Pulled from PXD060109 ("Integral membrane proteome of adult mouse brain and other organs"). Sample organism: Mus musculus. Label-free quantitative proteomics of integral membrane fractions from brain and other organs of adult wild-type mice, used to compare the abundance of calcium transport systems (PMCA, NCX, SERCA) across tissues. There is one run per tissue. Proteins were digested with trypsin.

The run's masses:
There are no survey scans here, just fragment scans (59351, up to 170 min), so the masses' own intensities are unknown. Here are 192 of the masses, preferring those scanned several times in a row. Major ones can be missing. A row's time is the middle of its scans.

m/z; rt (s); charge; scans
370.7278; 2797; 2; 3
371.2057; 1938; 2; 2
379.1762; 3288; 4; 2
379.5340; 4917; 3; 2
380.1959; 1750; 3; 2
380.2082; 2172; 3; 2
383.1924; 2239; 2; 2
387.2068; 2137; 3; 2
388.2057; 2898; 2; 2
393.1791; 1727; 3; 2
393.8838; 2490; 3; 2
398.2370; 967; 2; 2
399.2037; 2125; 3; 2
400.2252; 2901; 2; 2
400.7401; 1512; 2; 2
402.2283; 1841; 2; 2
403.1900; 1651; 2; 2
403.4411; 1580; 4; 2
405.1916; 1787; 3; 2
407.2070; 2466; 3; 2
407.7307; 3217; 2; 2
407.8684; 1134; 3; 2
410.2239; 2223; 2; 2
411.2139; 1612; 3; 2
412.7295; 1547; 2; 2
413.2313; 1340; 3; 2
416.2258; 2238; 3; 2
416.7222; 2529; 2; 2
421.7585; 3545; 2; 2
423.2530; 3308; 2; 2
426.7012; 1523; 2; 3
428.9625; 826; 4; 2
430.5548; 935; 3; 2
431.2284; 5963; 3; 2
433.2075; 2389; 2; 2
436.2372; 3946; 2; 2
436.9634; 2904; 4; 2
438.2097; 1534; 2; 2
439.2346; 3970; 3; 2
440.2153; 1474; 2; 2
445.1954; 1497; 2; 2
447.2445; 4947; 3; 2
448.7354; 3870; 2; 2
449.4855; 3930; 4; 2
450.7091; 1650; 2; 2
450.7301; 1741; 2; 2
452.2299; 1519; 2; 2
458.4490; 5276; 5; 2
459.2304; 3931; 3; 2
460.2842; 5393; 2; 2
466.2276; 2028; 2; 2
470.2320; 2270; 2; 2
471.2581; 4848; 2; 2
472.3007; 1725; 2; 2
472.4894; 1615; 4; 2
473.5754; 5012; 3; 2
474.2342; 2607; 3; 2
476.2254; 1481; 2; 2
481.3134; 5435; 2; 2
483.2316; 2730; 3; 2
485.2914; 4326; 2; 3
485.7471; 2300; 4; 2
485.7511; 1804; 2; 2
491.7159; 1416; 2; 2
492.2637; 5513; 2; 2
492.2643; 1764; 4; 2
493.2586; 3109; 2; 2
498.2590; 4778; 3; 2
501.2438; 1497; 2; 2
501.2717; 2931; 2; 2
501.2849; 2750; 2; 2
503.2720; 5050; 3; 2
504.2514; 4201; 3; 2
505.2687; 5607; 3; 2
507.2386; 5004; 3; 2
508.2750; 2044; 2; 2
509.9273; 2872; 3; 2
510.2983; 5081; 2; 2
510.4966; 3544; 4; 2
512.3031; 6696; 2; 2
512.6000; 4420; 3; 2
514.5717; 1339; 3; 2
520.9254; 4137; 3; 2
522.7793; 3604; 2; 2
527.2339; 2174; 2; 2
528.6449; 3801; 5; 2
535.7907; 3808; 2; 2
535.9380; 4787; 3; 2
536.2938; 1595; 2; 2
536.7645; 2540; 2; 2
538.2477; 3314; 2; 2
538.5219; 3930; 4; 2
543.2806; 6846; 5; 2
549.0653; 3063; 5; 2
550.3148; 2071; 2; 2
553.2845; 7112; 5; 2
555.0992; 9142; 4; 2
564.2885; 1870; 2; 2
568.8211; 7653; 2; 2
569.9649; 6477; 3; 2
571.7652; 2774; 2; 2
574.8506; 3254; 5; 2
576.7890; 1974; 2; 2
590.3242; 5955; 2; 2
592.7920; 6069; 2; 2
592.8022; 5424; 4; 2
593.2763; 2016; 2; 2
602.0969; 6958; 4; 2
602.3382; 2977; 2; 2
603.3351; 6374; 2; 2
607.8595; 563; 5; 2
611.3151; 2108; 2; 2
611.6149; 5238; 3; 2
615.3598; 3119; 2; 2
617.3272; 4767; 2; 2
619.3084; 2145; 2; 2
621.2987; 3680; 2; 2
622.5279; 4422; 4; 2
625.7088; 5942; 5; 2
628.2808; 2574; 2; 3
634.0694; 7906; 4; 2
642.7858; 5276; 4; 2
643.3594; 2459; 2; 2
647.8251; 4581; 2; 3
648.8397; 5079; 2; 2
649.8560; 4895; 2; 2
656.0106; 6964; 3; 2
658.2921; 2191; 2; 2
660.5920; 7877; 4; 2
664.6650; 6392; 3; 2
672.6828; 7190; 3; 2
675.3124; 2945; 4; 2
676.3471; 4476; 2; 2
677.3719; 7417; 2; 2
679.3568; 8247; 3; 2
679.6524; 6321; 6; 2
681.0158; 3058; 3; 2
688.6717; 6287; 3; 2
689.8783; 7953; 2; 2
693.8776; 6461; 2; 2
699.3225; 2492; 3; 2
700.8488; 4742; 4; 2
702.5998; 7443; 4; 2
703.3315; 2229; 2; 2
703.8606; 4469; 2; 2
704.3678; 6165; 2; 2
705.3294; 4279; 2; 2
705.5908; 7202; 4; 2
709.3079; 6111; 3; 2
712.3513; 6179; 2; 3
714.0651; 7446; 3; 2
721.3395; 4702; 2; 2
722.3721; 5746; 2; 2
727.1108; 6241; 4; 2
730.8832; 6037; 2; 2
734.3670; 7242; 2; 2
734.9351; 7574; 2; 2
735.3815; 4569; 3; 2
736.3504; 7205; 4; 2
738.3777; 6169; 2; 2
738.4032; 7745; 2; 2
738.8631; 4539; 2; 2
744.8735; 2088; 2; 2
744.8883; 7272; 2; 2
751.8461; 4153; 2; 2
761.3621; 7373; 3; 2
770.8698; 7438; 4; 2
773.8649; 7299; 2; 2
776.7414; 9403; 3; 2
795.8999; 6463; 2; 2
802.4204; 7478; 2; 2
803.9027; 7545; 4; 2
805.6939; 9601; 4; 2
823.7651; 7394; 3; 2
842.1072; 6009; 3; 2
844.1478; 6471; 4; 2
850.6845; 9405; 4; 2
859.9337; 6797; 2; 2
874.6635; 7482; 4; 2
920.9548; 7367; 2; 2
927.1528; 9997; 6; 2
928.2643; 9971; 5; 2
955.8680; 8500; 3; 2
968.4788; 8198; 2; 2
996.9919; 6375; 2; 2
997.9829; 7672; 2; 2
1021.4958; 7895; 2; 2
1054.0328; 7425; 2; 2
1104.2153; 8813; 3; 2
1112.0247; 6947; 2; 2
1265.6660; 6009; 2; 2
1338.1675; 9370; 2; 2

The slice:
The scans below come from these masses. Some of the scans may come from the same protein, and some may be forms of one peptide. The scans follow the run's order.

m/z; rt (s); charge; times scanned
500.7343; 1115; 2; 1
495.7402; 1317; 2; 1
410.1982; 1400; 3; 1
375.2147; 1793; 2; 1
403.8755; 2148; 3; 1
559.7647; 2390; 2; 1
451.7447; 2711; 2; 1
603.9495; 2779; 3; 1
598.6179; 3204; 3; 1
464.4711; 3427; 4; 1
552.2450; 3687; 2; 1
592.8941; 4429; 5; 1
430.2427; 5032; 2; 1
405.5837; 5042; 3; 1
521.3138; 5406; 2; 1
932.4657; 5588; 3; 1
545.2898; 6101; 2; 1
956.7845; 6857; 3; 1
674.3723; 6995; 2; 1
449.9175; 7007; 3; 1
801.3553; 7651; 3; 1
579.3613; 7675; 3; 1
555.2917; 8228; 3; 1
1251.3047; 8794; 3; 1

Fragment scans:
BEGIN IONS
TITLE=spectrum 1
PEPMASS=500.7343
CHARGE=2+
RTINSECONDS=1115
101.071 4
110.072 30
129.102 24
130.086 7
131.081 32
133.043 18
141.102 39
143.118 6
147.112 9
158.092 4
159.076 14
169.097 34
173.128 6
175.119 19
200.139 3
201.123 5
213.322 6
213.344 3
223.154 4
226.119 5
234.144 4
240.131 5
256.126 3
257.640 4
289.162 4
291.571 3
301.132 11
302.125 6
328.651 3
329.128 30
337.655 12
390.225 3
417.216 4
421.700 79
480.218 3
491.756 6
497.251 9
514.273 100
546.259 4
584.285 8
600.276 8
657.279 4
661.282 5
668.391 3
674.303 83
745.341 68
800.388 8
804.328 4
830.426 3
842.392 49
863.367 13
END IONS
Best candidate: SAPAC(cam)PQNR, 0.99
Protein: Eosinophil peroxidase (Epx, P49290)
Identified fragments: 101.071 (imm Q), 131.081 (a2), 133.043 (imm C(cam)), 141.102 (int. AP-28), 158.092 (y1-17), 159.076 (b2), 169.097 (int. AP), 175.119 (y1), 226.119 (int. PQ), 256.126 (b3), 257.640 (y4^2+), 289.162 (y2), 329.128 (int. PAC(cam)), 337.655 (y5^2+), 417.216 (y3), 421.700 (y7^2+), 497.251 (y4-17), 514.273 (y4), 657.279 (y5-17), 674.303 (y5), 745.341 (y6), 842.392 (y7)

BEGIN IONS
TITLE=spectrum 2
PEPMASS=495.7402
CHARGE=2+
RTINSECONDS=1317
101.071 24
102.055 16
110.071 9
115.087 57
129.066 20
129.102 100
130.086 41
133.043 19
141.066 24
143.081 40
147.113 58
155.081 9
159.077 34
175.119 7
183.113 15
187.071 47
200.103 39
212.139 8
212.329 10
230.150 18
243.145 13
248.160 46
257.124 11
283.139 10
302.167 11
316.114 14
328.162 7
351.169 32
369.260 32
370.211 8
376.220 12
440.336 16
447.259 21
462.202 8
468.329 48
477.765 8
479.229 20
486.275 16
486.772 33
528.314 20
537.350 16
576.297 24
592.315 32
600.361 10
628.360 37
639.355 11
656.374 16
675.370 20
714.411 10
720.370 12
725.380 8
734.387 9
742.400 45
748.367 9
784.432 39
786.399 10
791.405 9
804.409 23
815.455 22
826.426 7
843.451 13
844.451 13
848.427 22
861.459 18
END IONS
Best candidate: GEEVEAGATK, 0.99
Protein: Inositol 1,4,5-trisphosphate-gated calcium channel ITPR3 (Itpr3, P70227)
Identified fragments: 102.055 (imm E), 129.102 (y1-18), 130.086 (y1-17), 147.113 (y1), 159.077 (a2), 187.071 (b2), 230.150 (y2-18), 248.160 (y2), 316.114 (b3), 376.220 (y4), 447.259 (y5), 576.297 (y6), 675.370 (y7), 786.399 (y8-18), 804.409 (y8)
Likely co-fragmented peptide: AAGAQIQGM(ox)K, charge 2, m/z 495.76; its peaks: 143.081 (b2), 200.103 (b3), 351.169 (y3), 479.229 (y4), 592.315 (y5), 720.370 (y6), 791.405 (y7), 848.427 (y8)

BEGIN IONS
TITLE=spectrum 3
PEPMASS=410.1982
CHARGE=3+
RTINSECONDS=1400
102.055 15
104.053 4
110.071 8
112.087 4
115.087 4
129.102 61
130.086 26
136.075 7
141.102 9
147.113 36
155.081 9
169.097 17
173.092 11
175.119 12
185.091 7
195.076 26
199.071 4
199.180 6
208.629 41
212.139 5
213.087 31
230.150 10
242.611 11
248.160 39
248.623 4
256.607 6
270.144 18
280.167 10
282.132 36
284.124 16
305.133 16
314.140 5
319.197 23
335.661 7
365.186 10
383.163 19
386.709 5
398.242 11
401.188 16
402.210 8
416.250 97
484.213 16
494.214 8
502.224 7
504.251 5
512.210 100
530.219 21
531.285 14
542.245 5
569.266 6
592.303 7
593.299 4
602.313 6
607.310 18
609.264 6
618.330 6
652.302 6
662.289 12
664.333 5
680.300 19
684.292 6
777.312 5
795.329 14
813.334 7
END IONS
Best candidate: EDREPADPATK, 0.99
Protein: Inositol 1,4,5-trisphosphate-gated calcium channel ITPR3 (Itpr3, P70227)
Identified fragments: 102.055 (a1), 112.087 (imm R-17), 129.102 (y1-18), 130.086 (y1-17), 141.102 (int. PA-28), 147.113 (y1), 155.081 (int. AT-18), 169.097 (int. PA), 173.092 (int. AT), 185.091 (int. DP-28), 208.629 (y4^2+), 213.087 (int. DP), 230.150 (y2-18), 248.160 (y2), 256.607 (b4-18^2+), 270.144 (int. PAT), 284.124 (int. PAD), 305.133 (b5-18^2+), 314.140 (b5^2+), 319.197 (y3), 383.163 (b3-18), 398.242 (y4-18), 416.250 (y4), 502.224 (a4), 512.210 (b4-18), 530.219 (b4), 602.313 (y6), 609.264 (b5-18), 680.300 (b6-18), 795.329 (b7-18), 813.334 (b7)

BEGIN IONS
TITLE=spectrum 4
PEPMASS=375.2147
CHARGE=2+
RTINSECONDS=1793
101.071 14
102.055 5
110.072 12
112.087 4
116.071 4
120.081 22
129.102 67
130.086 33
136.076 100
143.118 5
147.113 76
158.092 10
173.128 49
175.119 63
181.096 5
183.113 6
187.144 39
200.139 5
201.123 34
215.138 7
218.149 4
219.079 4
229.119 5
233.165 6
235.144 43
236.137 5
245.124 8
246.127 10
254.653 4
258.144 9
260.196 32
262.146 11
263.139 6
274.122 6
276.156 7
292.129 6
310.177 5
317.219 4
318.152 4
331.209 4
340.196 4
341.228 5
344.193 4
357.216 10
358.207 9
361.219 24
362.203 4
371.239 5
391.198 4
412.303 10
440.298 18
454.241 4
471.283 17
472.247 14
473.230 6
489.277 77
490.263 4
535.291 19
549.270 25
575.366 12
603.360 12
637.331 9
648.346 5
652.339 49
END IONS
Best candidate: TLAM(ox)VAK, 0.95
Protein: Inositol 1,4,5-trisphosphate-gated calcium channel ITPR3 (Itpr3, P70227)
Identified fragments: 129.102 (y1-18), 130.086 (y1-17), 147.113 (y1), 187.144 (a2), 200.139 (y2-18), 201.123 (y2-17), 215.138 (b2), 218.149 (y2), 317.219 (y3), 535.291 (y5)

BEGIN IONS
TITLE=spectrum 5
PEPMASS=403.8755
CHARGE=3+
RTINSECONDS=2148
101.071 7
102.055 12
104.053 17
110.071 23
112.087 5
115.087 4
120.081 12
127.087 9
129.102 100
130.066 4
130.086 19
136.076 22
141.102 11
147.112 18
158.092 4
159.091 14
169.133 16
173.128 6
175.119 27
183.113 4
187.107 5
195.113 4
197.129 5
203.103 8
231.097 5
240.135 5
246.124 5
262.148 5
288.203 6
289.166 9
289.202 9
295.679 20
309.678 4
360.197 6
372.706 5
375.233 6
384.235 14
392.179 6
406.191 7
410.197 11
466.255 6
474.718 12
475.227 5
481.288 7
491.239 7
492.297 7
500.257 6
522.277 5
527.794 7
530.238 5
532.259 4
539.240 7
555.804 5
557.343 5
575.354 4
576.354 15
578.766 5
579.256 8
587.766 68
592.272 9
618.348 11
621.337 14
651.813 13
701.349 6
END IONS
Best candidate: RLNPHWSGDK, 0.99
Protein: Eosinophil peroxidase (Epx, P49290)
Identified fragments: 110.071 (imm H), 112.087 (imm R-17), 127.087 (b2-17^2+), 129.102 (y1-18), 130.086 (y1-17), 147.112 (y1), 159.091 (imm W), 309.678 (b5^2+), 384.235 (b3), 406.191 (y4), 481.288 (b4), 532.259 (b9^2+), 592.272 (y5), 618.348 (b5)

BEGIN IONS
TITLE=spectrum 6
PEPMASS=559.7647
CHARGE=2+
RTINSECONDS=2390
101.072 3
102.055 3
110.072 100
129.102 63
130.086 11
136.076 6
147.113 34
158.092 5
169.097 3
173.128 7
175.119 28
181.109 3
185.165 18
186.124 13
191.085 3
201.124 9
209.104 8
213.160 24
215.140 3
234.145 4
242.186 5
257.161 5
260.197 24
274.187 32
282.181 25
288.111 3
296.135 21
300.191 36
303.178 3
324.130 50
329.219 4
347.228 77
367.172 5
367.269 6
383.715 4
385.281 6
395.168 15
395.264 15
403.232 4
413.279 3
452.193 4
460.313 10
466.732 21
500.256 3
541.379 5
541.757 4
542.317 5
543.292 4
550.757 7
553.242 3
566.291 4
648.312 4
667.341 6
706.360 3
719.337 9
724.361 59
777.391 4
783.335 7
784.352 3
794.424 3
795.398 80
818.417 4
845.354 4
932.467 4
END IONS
Best candidate: (fo)-SAHAGTYEVR, 0.65; else S(fo)AHAGTYEVR, 0.25
Too few site-determining ions to place the modification firmly.
Protein: Translocon-associated protein subunit delta (Ssr4, Q62186)
Identified fragments for the first candidate: 102.055 (imm E), 110.072 (imm H), 136.076 (imm Y), 158.092 (y1-17), 175.119 (y1), 181.109 (int. AH-28), 209.104 (int. AH), 257.161 (y2-17), 274.187 (y2), 296.135 (a3), 324.130 (b3), 367.172 (a4), 395.168 (b4), 403.232 (y3), 452.193 (b5), 466.732 (y8^2+), 550.757 (parent-18^2+), 553.242 (b6), 566.291 (y4), 667.341 (y5), 706.360 (y6-18), 724.361 (y6), 777.391 (y7-18), 795.398 (y7), 932.467 (y8)

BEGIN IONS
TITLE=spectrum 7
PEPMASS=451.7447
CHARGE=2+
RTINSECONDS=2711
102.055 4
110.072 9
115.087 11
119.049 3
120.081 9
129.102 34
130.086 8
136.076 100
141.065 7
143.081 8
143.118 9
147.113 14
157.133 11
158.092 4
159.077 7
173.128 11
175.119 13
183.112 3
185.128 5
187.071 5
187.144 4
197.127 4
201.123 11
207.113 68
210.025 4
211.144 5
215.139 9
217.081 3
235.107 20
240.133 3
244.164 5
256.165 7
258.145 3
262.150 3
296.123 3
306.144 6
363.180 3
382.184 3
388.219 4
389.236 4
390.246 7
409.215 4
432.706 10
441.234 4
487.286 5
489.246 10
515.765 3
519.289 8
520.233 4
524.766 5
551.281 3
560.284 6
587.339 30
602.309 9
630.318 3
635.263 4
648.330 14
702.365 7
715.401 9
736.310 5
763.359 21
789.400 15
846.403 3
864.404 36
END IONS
Best candidate: LSDPTLEK, 0.99
Protein: Inositol 1,4,5-trisphosphate-gated calcium channel ITPR3 (Itpr3, P70227)
Identified fragments: 102.055 (imm E), 129.102 (y1-18), 130.086 (y1-17), 147.113 (y1), 173.128 (a2), 183.112 (b2-18), 201.123 (b2), 258.145 (y2-18), 389.236 (y3), 587.339 (y5), 702.365 (y6), 789.400 (y7)
Likely co-fragmented peptide: AYAALTDEESRK, charge 3, m/z 451.89; its peaks: 235.107 (b2), 306.144 (b3), 390.246 (y3), 519.289 (y4), 648.330 (y5), 763.359 (y6), 864.404 (y7)

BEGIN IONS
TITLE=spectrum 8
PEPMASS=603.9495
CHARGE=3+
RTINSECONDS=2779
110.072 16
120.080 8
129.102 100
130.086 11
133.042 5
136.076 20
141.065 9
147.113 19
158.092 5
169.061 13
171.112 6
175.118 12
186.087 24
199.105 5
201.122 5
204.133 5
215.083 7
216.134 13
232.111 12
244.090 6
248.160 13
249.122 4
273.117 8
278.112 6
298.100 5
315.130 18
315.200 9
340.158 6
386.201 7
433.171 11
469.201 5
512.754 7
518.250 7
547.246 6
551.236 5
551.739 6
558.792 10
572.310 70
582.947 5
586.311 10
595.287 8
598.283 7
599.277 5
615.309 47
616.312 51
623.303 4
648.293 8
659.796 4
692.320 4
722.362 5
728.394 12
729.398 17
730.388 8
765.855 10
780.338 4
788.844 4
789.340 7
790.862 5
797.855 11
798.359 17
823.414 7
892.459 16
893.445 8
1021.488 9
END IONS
Best candidate: SKFEDNEHTVVM(ox)ETK, 0.99
Protein: Inositol 1,4,5-trisphosphate-gated calcium channel ITPR3 (Itpr3, P70227)
Identified fragments: 110.072 (imm H), 120.080 (imm F), 129.102 (y1-18), 130.086 (y1-17), 147.113 (y1), 199.105 (b2-17), 216.134 (b2), 248.160 (y2), 623.303 (y5), 659.796 (y11^2+), 722.362 (y6), 765.855 (y13-64^2+), 788.844 (y13-18^2+), 789.340 (y13-17^2+), 797.855 (y13^2+), 798.359 (y13^2+ isotope), 823.414 (y7)

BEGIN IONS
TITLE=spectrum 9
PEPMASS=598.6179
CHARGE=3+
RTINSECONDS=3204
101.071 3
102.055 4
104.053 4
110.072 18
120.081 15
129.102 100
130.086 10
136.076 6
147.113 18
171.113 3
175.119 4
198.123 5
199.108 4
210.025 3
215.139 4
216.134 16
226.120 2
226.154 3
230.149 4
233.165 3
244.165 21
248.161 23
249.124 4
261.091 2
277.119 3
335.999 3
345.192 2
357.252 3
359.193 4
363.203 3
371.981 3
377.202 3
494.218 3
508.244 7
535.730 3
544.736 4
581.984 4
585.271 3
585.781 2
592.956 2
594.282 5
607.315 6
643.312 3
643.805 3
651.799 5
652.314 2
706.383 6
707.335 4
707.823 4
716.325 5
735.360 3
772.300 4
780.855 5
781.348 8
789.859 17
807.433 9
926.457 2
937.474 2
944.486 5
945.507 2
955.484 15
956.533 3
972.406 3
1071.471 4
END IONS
Compared with scan 8, this peptide measures about 15.99 Da lighter. Recurring here: scan 8's b2, y1 and y2. Moved by the same mass, divided by the ion's charge: scan 8's y5 to 607.315, y6 to 706.383, y7 to 807.433, y11^2+ to 651.799, y13^2+ to 789.859.
Best candidate: SKFEDNEHTVVMETK, 0.99
Protein: Inositol 1,4,5-trisphosphate-gated calcium channel ITPR3 (Itpr3, P70227)
Identified fragments: 102.055 (imm E), 104.053 (imm M), 110.072 (imm H), 120.081 (imm F), 129.102 (y1-18), 130.086 (y1-17), 147.113 (y1), 198.123 (b2-18), 199.108 (b2-17), 216.134 (b2), 230.149 (y2-18), 248.161 (y2), 249.124 (int. FE-28), 261.091 (int. ME), 277.119 (int. FE), 345.192 (b3-18), 359.193 (y3-18), 363.203 (b3), 377.202 (y3), 508.244 (y4), 535.730 (b9-18^2+), 544.736 (b9^2+), 585.781 (y10-17^2+), 607.315 (y5), 643.805 (b11^2+), 651.799 (y11^2+), 706.383 (y6), 716.325 (y12^2+), 780.855 (y13-18^2+), 781.348 (y13-17^2+), 789.859 (y13^2+), 807.433 (y7), 944.486 (y8)

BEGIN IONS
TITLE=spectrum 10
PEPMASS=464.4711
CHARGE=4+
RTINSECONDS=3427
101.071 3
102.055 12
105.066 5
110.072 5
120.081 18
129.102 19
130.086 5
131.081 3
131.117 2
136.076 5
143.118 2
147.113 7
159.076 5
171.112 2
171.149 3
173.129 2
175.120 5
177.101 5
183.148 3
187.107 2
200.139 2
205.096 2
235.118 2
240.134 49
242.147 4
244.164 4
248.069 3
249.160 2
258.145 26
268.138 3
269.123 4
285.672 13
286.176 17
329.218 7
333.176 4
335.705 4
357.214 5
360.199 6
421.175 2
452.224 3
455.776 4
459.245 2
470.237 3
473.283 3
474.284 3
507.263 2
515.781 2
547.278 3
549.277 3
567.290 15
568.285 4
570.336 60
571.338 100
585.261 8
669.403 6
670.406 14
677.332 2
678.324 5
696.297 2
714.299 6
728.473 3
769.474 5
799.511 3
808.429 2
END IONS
Best candidate: ERPSDEEGFLQPHGEK, 0.90
Protein: Inositol 1,4,5-trisphosphate-gated calcium channel ITPR3 (Itpr3, P70227)
Identified fragments: 101.071 (imm Q), 102.055 (a1), 110.072 (imm H), 120.081 (imm F), 129.102 (y1-18), 130.086 (y1-17), 147.113 (y1), 258.145 (y2-18), 268.138 (b2-18), 269.123 (b2-17), 333.176 (y3), 452.224 (b4-18), 470.237 (b4), 549.277 (y5-18), 567.290 (y5), 585.261 (b5), 677.332 (y6-18), 678.324 (y6-17), 696.297 (b6-18), 714.299 (b6), 808.429 (y7)
Likely co-fragmented peptide: ASVVPLGAGR, charge 2, m/z 463.77; its peaks: 159.076 (b2), 175.120 (y1), 357.214 (b4), 360.199 (y4), 473.283 (y5), 570.336 (y6), 669.403 (y7)

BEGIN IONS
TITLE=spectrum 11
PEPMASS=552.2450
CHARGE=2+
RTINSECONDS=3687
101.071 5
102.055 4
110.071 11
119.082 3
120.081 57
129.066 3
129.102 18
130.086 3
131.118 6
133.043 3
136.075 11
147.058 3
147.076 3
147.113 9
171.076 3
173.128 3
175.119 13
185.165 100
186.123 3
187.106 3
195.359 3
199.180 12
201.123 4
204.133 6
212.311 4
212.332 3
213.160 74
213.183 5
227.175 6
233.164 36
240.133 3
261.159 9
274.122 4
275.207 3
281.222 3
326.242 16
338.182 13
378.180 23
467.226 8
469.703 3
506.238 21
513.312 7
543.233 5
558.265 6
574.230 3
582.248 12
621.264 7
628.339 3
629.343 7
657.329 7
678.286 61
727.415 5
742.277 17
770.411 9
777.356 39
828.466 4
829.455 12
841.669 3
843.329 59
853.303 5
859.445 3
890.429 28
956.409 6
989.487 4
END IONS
Best candidate: FLTC(cam)DEYR, 0.99
Protein: Inositol 1,4,5-trisphosphate-gated calcium channel ITPR3 (Itpr3, P70227)
Identified fragments: 102.055 (imm E), 120.081 (imm F), 133.043 (imm C(cam)), 136.075 (imm Y), 175.119 (y1), 233.164 (a2), 261.159 (b2), 338.182 (y2), 467.226 (y3), 469.703 (y7-18^2+), 543.233 (parent-18^2+), 582.248 (y4), 742.277 (y5), 843.329 (y6), 956.409 (y7)

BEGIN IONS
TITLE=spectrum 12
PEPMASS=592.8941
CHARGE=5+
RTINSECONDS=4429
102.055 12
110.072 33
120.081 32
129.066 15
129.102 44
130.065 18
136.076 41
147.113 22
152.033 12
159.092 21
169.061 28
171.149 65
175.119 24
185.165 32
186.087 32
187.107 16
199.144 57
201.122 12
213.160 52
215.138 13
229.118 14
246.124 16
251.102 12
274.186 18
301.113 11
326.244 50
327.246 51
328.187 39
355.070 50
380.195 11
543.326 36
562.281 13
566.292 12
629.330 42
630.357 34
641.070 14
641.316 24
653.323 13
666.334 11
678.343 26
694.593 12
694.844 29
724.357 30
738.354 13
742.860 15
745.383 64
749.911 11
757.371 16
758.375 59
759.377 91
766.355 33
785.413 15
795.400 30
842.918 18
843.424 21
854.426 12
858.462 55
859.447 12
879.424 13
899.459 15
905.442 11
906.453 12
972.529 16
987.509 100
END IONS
Best candidate: GQDVGRYQVSWSLEHKSAHAGTYEVR, 0.90
Protein: Translocon-associated protein subunit delta (Ssr4, Q62186)
Identified fragments: 102.055 (imm E), 110.072 (imm H), 136.076 (imm Y), 159.092 (imm W), 169.061 (b2-17), 175.119 (y1), 186.087 (b2), 274.186 (y2), 301.113 (b3), 380.195 (int. LEH), 562.281 (y15^3+), 566.292 (y4), 653.323 (b17^3+), 678.343 (y12^2+), 724.357 (y6), 742.860 (y13^2+), 795.400 (y7), 842.918 (y15^2+), 843.424 (y15^2+ isotope), 854.426 (y22^3+)
Likely co-fragmented peptide: VVELDSPSALR, charge 2, m/z 593.33; its peaks: 199.144 (b2), 328.187 (b3), 543.326 (y5), 630.357 (y6), 745.383 (y7), 858.462 (y8), 987.509 (y9)

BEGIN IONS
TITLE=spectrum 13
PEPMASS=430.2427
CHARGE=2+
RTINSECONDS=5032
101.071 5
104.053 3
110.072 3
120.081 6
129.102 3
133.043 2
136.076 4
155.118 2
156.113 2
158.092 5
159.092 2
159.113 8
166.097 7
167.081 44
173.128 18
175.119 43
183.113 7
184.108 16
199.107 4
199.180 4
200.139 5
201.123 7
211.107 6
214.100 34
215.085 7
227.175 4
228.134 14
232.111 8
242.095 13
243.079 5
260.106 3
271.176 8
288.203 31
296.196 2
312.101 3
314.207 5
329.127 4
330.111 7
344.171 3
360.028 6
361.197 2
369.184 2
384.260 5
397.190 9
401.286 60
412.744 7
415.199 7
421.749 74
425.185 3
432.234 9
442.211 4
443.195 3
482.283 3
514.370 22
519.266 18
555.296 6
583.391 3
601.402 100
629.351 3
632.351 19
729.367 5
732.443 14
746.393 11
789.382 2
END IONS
Best candidate: LNLSAWR, 0.99
Protein: Eosinophil peroxidase (Epx, P49290)
Identified fragments: 158.092 (y1-17), 159.092 (imm W), 175.119 (y1), 200.139 (a2), 211.107 (b2-17), 228.134 (b2), 344.171 (y2-17), 361.197 (y2), 432.234 (y3), 519.266 (y4), 632.351 (y5), 729.367 (y6-17), 746.393 (y6)

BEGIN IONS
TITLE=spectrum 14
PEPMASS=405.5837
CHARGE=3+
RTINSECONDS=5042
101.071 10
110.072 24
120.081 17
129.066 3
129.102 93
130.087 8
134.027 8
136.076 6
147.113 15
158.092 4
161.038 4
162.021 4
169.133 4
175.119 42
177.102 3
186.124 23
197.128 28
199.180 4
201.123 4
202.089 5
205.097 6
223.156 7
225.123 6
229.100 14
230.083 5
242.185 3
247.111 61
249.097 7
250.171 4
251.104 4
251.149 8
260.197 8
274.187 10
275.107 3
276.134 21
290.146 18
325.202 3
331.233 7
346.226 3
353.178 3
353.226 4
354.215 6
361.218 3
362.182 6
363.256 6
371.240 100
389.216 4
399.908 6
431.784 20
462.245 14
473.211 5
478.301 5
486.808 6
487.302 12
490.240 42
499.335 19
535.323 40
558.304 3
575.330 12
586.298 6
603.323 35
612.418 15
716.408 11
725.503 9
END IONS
Best candidate: (pyro)-QLQHLLKPVR, 0.99
Protein: Inositol 1,4,5-trisphosphate-gated calcium channel ITPR3 (Itpr3, P70227)
Identified fragments: 101.071 (imm Q), 110.072 (imm H), 158.092 (y1-17), 175.119 (y1), 186.124 (y3^2+), 197.128 (a2), 223.156 (int. HL-28), 225.123 (b2), 242.185 (int. LK), 250.171 (y4^2+), 251.149 (int. HL), 274.187 (y2), 353.178 (b3), 353.226 (y3-18), 354.215 (y3-17), 363.256 (y6^2+), 371.240 (y3), 399.908 (parent-17^3+), 431.784 (y7^2+), 462.245 (a4), 473.211 (b4-17), 487.302 (y8-17^2+), 490.240 (b4), 499.335 (y4), 575.330 (a5), 586.298 (b5-17), 603.323 (b5), 612.418 (y5), 716.408 (b6), 725.503 (y6)

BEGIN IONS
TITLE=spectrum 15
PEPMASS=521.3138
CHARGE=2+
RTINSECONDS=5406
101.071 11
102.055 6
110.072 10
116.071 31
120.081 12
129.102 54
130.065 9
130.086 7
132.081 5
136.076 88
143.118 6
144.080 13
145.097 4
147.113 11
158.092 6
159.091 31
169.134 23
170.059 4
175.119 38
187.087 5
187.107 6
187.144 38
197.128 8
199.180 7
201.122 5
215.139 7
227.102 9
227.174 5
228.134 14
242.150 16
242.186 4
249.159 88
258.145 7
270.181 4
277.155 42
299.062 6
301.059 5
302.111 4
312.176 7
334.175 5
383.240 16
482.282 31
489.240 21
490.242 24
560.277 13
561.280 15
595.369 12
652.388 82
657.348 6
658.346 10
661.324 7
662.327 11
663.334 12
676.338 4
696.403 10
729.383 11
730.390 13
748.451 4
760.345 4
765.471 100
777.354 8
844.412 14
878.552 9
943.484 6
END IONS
Best candidate: YLLGLGLHR, 0.99
Protein: Inositol 1,4,5-trisphosphate-gated calcium channel ITPR3 (Itpr3, P70227)
Identified fragments: 110.072 (imm H), 136.076 (imm Y), 158.092 (y1-17), 175.119 (y1), 199.180 (int. LL-28), 227.174 (int. LL), 228.134 (int. GLG), 249.159 (a2), 277.155 (b2), 312.176 (y2), 383.240 (y7^2+), 482.282 (y4), 595.369 (y5), 652.388 (y6), 748.451 (y7-17), 765.471 (y7), 878.552 (y8)

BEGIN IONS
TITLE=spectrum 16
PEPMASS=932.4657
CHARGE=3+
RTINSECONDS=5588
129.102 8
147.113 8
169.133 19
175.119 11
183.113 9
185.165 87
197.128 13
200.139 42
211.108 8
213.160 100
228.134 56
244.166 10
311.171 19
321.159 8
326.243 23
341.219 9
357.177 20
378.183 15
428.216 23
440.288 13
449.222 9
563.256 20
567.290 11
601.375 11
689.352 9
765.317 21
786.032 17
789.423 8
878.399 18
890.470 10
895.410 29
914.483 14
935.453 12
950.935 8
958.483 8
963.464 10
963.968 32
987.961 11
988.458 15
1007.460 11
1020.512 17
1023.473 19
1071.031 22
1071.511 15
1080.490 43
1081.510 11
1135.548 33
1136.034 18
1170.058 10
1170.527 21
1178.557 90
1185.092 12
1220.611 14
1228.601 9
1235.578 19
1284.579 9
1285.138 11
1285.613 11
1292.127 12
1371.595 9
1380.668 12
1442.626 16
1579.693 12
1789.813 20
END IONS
Best candidate: VILNPVNAGQPLHASNYELSDNAGC(pam)K, 0.90
Protein: Inositol 1,4,5-trisphosphate-gated calcium channel ITPR3 (Itpr3, P70227)
Identified fragments: 129.102 (y1-18), 147.113 (y1), 169.133 (int. PV-28), 185.165 (a2), 197.128 (int. PV), 200.139 (int. LN-28), 213.160 (b2), 228.134 (int. LN), 311.171 (int. NPV), 321.159 (y2), 326.243 (b3), 341.219 (int. ILN), 378.183 (y3), 440.288 (b4), 449.222 (y4), 563.256 (y5), 567.290 (int. PVNAGQ), 765.317 (y7), 878.399 (y8), 895.410 (y16^2+), 950.935 (y17-17^2+), 987.961 (y18^2+), 988.458 (y18^2+ isotope), 1007.460 (y9), 1023.473 (y19^2+), 1080.490 (y20^2+), 1170.058 (y22-17^2+), 1170.527 (y10), 1178.557 (y22^2+), 1235.578 (y23^2+), 1292.127 (y24^2+), 1371.595 (y12), 1442.626 (y13), 1579.693 (y14), 1789.813 (y16)

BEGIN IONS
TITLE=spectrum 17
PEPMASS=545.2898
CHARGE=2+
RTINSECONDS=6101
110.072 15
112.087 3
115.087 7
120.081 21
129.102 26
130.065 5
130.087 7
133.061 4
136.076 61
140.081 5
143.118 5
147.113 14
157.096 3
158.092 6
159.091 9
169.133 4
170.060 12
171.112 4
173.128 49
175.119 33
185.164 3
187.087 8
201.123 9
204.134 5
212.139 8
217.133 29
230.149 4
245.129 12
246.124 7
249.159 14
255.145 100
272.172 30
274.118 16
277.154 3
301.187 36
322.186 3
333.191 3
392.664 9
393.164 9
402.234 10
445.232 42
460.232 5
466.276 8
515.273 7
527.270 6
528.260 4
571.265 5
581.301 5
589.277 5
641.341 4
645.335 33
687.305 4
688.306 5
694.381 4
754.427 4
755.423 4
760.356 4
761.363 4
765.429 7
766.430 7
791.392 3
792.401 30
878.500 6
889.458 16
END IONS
Best candidate: SLPFGWTPGK, 0.99
Protein: Eosinophil peroxidase (Epx, P49290)
Identified fragments: 120.081 (imm F), 129.102 (y1-18), 130.087 (y1-17), 147.113 (y1), 159.091 (imm W), 173.128 (a2), 201.123 (b2), 204.134 (y2), 301.187 (y3), 402.234 (y4), 445.232 (y8^2+), 589.277 (int. PFGWT), 645.335 (y6), 792.401 (y7), 889.458 (y8)

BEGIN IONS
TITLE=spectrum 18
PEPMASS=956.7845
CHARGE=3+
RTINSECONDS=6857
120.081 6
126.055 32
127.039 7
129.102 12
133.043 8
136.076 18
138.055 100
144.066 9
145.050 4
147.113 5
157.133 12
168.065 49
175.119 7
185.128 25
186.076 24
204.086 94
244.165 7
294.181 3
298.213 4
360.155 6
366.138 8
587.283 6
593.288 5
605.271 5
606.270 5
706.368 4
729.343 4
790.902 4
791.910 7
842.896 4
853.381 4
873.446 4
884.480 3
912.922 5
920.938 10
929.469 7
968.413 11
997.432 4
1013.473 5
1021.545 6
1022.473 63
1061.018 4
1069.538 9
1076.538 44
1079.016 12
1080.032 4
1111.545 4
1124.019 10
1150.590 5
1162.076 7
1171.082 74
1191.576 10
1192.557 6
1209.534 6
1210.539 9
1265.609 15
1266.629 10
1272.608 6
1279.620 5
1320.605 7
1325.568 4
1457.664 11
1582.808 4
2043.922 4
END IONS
Best candidate: ALLPFDNLHEDPC(cam)LLTN(HexNAc2Hex2)R, 0.90
Protein: Eosinophil peroxidase (Epx, P49290)
Identified fragments: 120.081 (imm F), 133.043 (imm C(cam)), 138.055 (HexNAc fragment), 144.066 (HexNAc fragment), 157.133 (a2), 168.065 (HexNAc-2H2O), 175.119 (y1), 185.128 (b2), 186.076 (HexNAc-H2O), 204.086 (HexNAc), 298.213 (b3), 360.155 (int. PFD), 366.138 (HexHexNAc), 587.283 (int. PFDNL), 884.480 (b8), 920.938 (y15^2+), 1021.545 (b9), 1069.538 (Y0^2+), 1150.590 (b10), 1171.082 (Y1^2+), 1265.609 (b11), 1272.608 (Y2^2+)

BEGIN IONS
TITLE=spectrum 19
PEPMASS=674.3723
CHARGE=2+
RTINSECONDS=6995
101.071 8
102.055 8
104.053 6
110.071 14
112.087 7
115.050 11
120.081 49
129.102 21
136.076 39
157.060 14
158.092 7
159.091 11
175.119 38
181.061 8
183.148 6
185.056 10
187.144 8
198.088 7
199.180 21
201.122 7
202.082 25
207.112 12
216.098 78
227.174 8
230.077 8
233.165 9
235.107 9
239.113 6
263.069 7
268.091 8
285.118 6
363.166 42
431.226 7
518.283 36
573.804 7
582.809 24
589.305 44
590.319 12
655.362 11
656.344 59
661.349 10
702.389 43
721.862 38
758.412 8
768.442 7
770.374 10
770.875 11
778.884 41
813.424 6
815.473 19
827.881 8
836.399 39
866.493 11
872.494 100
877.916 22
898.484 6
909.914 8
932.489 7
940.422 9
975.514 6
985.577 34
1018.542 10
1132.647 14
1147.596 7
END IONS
Best candidate: TNFLGLLATNQR, 0.99
Protein: Eosinophil peroxidase (Epx, P49290)
Identified fragments: 101.071 (imm Q), 112.087 (imm R-17), 120.081 (imm F), 158.092 (y1-17), 175.119 (y1), 198.088 (b2-18), 216.098 (b2), 363.166 (b3), 589.305 (y5), 702.389 (y6), 815.473 (y7), 872.494 (y8), 985.577 (y9), 1132.647 (y10)

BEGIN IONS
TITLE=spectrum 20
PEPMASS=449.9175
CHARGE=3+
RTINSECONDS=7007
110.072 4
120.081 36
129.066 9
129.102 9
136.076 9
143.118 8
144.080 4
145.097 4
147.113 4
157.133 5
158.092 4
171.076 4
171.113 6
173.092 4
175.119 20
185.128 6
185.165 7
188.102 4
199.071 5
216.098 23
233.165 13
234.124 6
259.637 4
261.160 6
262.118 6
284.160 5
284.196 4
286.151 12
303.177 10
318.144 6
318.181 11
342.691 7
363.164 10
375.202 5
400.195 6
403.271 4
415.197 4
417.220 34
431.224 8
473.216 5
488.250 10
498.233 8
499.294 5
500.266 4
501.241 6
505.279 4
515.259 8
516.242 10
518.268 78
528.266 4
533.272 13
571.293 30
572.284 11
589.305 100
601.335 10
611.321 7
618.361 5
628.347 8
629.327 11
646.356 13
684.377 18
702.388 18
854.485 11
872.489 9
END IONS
The same neutral mass as scan 19, in a different charge state and at about the same time. The peaks in common include scan 19's b2, b3, y1, y5, y6 and y8.
Best candidate: TNFLGLLATNQR, 0.99
Protein: Eosinophil peroxidase (Epx, P49290)
Identified fragments: 120.081 (imm F), 143.118 (int. LG-28), 145.097 (int. AT-28), 157.133 (int. LA-28), 158.092 (y1-17), 171.113 (int. LG), 173.092 (int. AT), 175.119 (y1), 185.128 (int. LA), 188.102 (a2), 199.071 (b2-17), 216.098 (b2), 233.165 (int. FL-28), 234.124 (int. NF-28), 259.637 (y4^2+), 261.160 (int. FL), 262.118 (int. NF), 284.196 (int. LGL), 286.151 (y2-17), 303.177 (y2), 318.181 (int. FLG), 342.691 (y6-18^2+), 363.164 (b3), 375.202 (int. NFL), 400.195 (y3-17), 417.220 (y3), 501.241 (y4-17), 505.279 (a5), 515.259 (b5-18), 516.242 (b5-17), 518.268 (y4), 533.272 (b5), 571.293 (y5-18), 589.305 (y5), 618.361 (a6), 628.347 (b6-18), 629.327 (b6-17), 646.356 (b6), 684.377 (y6-18), 702.388 (y6), 854.485 (y8-18), 872.489 (y8)

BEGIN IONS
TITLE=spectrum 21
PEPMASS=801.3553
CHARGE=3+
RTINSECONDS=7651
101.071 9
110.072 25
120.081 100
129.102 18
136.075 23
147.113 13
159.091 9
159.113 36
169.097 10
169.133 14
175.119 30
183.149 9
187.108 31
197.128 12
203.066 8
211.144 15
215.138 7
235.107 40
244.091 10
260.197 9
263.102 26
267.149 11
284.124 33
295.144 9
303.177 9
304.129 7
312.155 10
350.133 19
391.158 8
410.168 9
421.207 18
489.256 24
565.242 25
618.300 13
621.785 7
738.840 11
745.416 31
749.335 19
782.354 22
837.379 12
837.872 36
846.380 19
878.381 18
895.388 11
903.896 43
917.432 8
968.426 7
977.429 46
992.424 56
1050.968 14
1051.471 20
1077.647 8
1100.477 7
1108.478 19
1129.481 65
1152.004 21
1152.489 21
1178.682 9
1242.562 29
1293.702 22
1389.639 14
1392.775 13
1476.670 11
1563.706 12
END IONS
Best candidate: VSDFFDQSSFLHNEMEWQR, 0.99
Protein: Inositol 1,4,5-trisphosphate-gated calcium channel ITPR3 (Itpr3, P70227)
Identified fragments: 101.071 (imm Q), 110.072 (imm H), 120.081 (imm F), 159.091 (imm W), 159.113 (a2), 169.097 (b2-18), 175.119 (y1), 187.108 (b2), 203.066 (int. SD), 235.107 (int. SF), 244.091 (int. DQ), 263.102 (int. DF), 267.149 (int. FF-28), 284.124 (b3-18), 295.144 (int. FF), 303.177 (y2), 350.133 (int. SDF), 391.158 (int. FDQ), 410.168 (int. DFF), 489.256 (y3), 565.242 (y8^2+), 618.300 (y4), 621.785 (y9^2+), 738.840 (y11^2+), 749.335 (y5), 782.354 (y12^2+), 837.379 (y13-18^2+), 837.872 (y13-17^2+), 846.380 (y13^2+), 878.381 (y6), 895.388 (y14-17^2+), 903.896 (y14^2+), 968.426 (y15-18^2+), 977.429 (y15^2+), 992.424 (y7), 1050.968 (y16^2+), 1051.471 (y16^2+ isotope), 1108.478 (y17^2+), 1129.481 (y8), 1152.004 (y18^2+), 1242.562 (y9), 1389.639 (y10), 1476.670 (y11), 1563.706 (y12)
Likely co-fragmented peptide: IPVDTYNNILTVLK, charge 2, m/z 801.96; its peaks: 147.113 (y1), 211.144 (b2), 260.197 (y2), 917.432 (b8), 1178.682 (y10), 1293.702 (y11), 1392.775 (y12)

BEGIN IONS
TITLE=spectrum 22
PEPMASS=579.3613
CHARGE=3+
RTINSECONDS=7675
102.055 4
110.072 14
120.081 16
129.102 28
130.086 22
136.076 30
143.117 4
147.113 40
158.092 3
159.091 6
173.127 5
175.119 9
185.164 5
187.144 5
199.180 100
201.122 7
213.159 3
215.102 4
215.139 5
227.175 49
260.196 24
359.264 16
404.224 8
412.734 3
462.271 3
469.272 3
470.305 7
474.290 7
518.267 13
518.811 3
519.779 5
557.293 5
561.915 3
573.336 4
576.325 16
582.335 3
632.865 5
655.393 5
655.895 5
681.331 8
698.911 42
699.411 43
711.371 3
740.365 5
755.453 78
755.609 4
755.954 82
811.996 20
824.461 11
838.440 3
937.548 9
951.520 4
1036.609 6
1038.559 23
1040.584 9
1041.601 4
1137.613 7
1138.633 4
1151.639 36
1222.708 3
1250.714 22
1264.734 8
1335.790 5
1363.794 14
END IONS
Best candidate: ILISLRPQELVDVIK, 0.99
Protein: Inositol 1,4,5-trisphosphate-gated calcium channel ITPR3 (Itpr3, P70227)
Identified fragments: 102.055 (imm E), 129.102 (y1-18), 130.086 (y1-17), 147.113 (y1), 173.127 (int. IS-28), 185.164 (int. LV-28), 199.180 (a2), 201.122 (int. IS), 213.159 (int. LV), 215.102 (int. VD), 227.175 (b2), 260.196 (y2), 359.264 (y3), 470.305 (int. ISLR), 474.290 (y4), 655.393 (y11^2+), 655.895 (y11^2+ isotope), 698.911 (y12^2+), 699.411 (y12^2+ isotope), 755.453 (y13^2+), 755.954 (y13^2+ isotope), 811.996 (y14^2+)

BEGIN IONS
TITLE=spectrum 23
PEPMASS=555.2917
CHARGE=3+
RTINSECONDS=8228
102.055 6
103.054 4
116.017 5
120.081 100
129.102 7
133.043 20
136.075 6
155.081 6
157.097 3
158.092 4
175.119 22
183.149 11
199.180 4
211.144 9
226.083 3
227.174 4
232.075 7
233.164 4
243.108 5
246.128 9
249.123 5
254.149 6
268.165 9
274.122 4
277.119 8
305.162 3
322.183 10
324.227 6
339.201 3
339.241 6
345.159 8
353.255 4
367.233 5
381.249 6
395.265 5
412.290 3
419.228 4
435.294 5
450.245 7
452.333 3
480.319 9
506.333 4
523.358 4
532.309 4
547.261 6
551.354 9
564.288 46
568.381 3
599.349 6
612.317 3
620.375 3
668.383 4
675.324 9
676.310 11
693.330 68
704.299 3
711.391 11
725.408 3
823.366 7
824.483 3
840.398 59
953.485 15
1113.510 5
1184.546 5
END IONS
Best candidate: VGPLLAC(cam)LFENQFR, 0.99
Protein: Eosinophil peroxidase (Epx, P49290)
Identified fragments: 102.055 (imm E), 120.081 (imm F), 129.102 (a2), 133.043 (imm C(cam)), 155.081 (int. GP), 157.097 (b2), 158.092 (y1-17), 175.119 (y1), 183.149 (int. PL-28), 199.180 (int. LL-28), 211.144 (int. PL), 227.174 (int. LL), 232.075 (int. AC(cam)), 243.108 (int. NQ), 246.128 (int. C(cam)L-28), 249.123 (int. FE-28), 254.149 (b3), 268.165 (int. GPL), 274.122 (int. C(cam)L), 277.119 (int. FE), 305.162 (y2-17), 322.183 (y2), 324.227 (int. PLL), 339.241 (a4), 345.159 (int. LAC(cam)), 367.233 (b4), 381.249 (int. GPLL), 395.265 (int. PLLA), 450.245 (y3), 480.319 (b5), 523.358 (a6), 547.261 (y4-17), 551.354 (b6), 564.288 (y4), 668.383 (int. PLLAC(cam)L), 675.324 (y5-18), 676.310 (y5-17), 693.330 (y5), 711.391 (b7), 823.366 (y6-17), 840.398 (y6), 953.485 (y7), 1113.510 (y8), 1184.546 (y9)

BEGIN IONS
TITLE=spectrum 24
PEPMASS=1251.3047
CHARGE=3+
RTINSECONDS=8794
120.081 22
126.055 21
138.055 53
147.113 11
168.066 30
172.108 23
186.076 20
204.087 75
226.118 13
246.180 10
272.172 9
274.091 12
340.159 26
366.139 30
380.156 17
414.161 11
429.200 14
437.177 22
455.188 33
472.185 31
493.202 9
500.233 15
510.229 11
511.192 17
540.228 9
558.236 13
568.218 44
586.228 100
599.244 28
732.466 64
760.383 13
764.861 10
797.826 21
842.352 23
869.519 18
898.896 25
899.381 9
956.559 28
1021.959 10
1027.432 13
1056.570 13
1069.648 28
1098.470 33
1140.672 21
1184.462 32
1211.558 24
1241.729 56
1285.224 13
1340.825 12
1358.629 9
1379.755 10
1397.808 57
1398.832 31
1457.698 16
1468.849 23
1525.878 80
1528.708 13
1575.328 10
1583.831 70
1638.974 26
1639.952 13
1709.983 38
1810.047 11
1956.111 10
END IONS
Best candidate: MDGGPGAPGSGDNAPTTEALFVALGAGVTALSHPLLYVK, 0.90
Protein: Mitochondrial carrier homolog 1 (Mtch1, Q791T5)
Identified fragments: 120.081 (imm F), 147.113 (y1), 226.118 (int. PGA), 246.180 (y2), 414.161 (int. PGSGD), 429.200 (int. PTTE), 500.233 (int. PTTEA), 558.236 (a7), 568.218 (b7-18), 586.228 (b7), 732.466 (y6), 869.519 (y7), 956.559 (y8), 1069.648 (y9), 1140.672 (y10), 1184.462 (b14), 1241.729 (y11), 1397.808 (y13), 1468.849 (y14), 1525.878 (y15), 1575.328 (y32-17^2+), 1583.831 (y32^2+), 1638.974 (y16), 1709.983 (y17), 1956.111 (y19)

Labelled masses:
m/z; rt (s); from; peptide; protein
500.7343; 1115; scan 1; SAPAC(cam)PQNR; Epx
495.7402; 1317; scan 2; GEEVEAGATK; Itpr3
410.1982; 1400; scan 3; EDREPADPATK; Itpr3
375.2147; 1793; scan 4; TLAM(ox)VAK; Itpr3
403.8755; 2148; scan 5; RLNPHWSGDK; Epx
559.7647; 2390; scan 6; (fo)-SAHAGTYEVR (site uncertain); Ssr4
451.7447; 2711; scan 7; LSDPTLEK; Itpr3
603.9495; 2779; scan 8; SKFEDNEHTVVM(ox)ETK; Itpr3
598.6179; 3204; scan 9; SKFEDNEHTVVMETK; Itpr3
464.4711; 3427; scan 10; ERPSDEEGFLQPHGEK; Itpr3
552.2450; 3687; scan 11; FLTC(cam)DEYR; Itpr3
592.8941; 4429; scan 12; GQDVGRYQVSWSLEHKSAHAGTYEVR; Ssr4
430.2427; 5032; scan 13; LNLSAWR; Epx
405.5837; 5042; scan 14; (pyro)-QLQHLLKPVR; Itpr3
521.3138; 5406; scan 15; YLLGLGLHR; Itpr3
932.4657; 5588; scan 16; VILNPVNAGQPLHASNYELSDNAGC(pam)K; Itpr3
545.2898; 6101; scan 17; SLPFGWTPGK; Epx
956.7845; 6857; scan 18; ALLPFDNLHEDPC(cam)LLTN(HexNAc2Hex2)R; Epx
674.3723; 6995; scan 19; TNFLGLLATNQR; Epx
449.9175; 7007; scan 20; TNFLGLLATNQR; Epx
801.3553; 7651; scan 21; VSDFFDQSSFLHNEMEWQR; Itpr3
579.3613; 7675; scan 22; ILISLRPQELVDVIK; Itpr3
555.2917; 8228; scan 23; VGPLLAC(cam)LFENQFR; Epx
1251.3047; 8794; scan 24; MDGGPGAPGSGDNAPTTEALFVALGAGVTALSHPLLYVK; Mtch1

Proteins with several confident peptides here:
- Scans 1, 5, 13, 17, 18, 19, 20 and 23: 7 peptides of Eosinophil peroxidase (Epx, P49290). These scans cover residues 181-190, 288-296, 330-341, 348-365, 405-414, 630-643 and 708-714 of its 716 residues.
- Scans 2, 3, 4, 7, 8, 9, 10, 11, 14, 15, 16, 21 and 22: 12 peptides of Inositol 1,4,5-trisphosphate-gated calcium channel ITPR3 (Itpr3, P70227). These scans cover residues 183-208, 251-258, 954-968, 1136-1145, 1149-1164, 1459-1466, 1528-1534, 1817-1827, 1841-1849, 2015-2029, 2065-2074 and 2167-2185 of its 2670 residues.
- Scans 6 and 12: 2 peptides of Translocon-associated protein subunit delta (Ssr4, Q62186). These scans cover residues 79-104 of its 172 residues.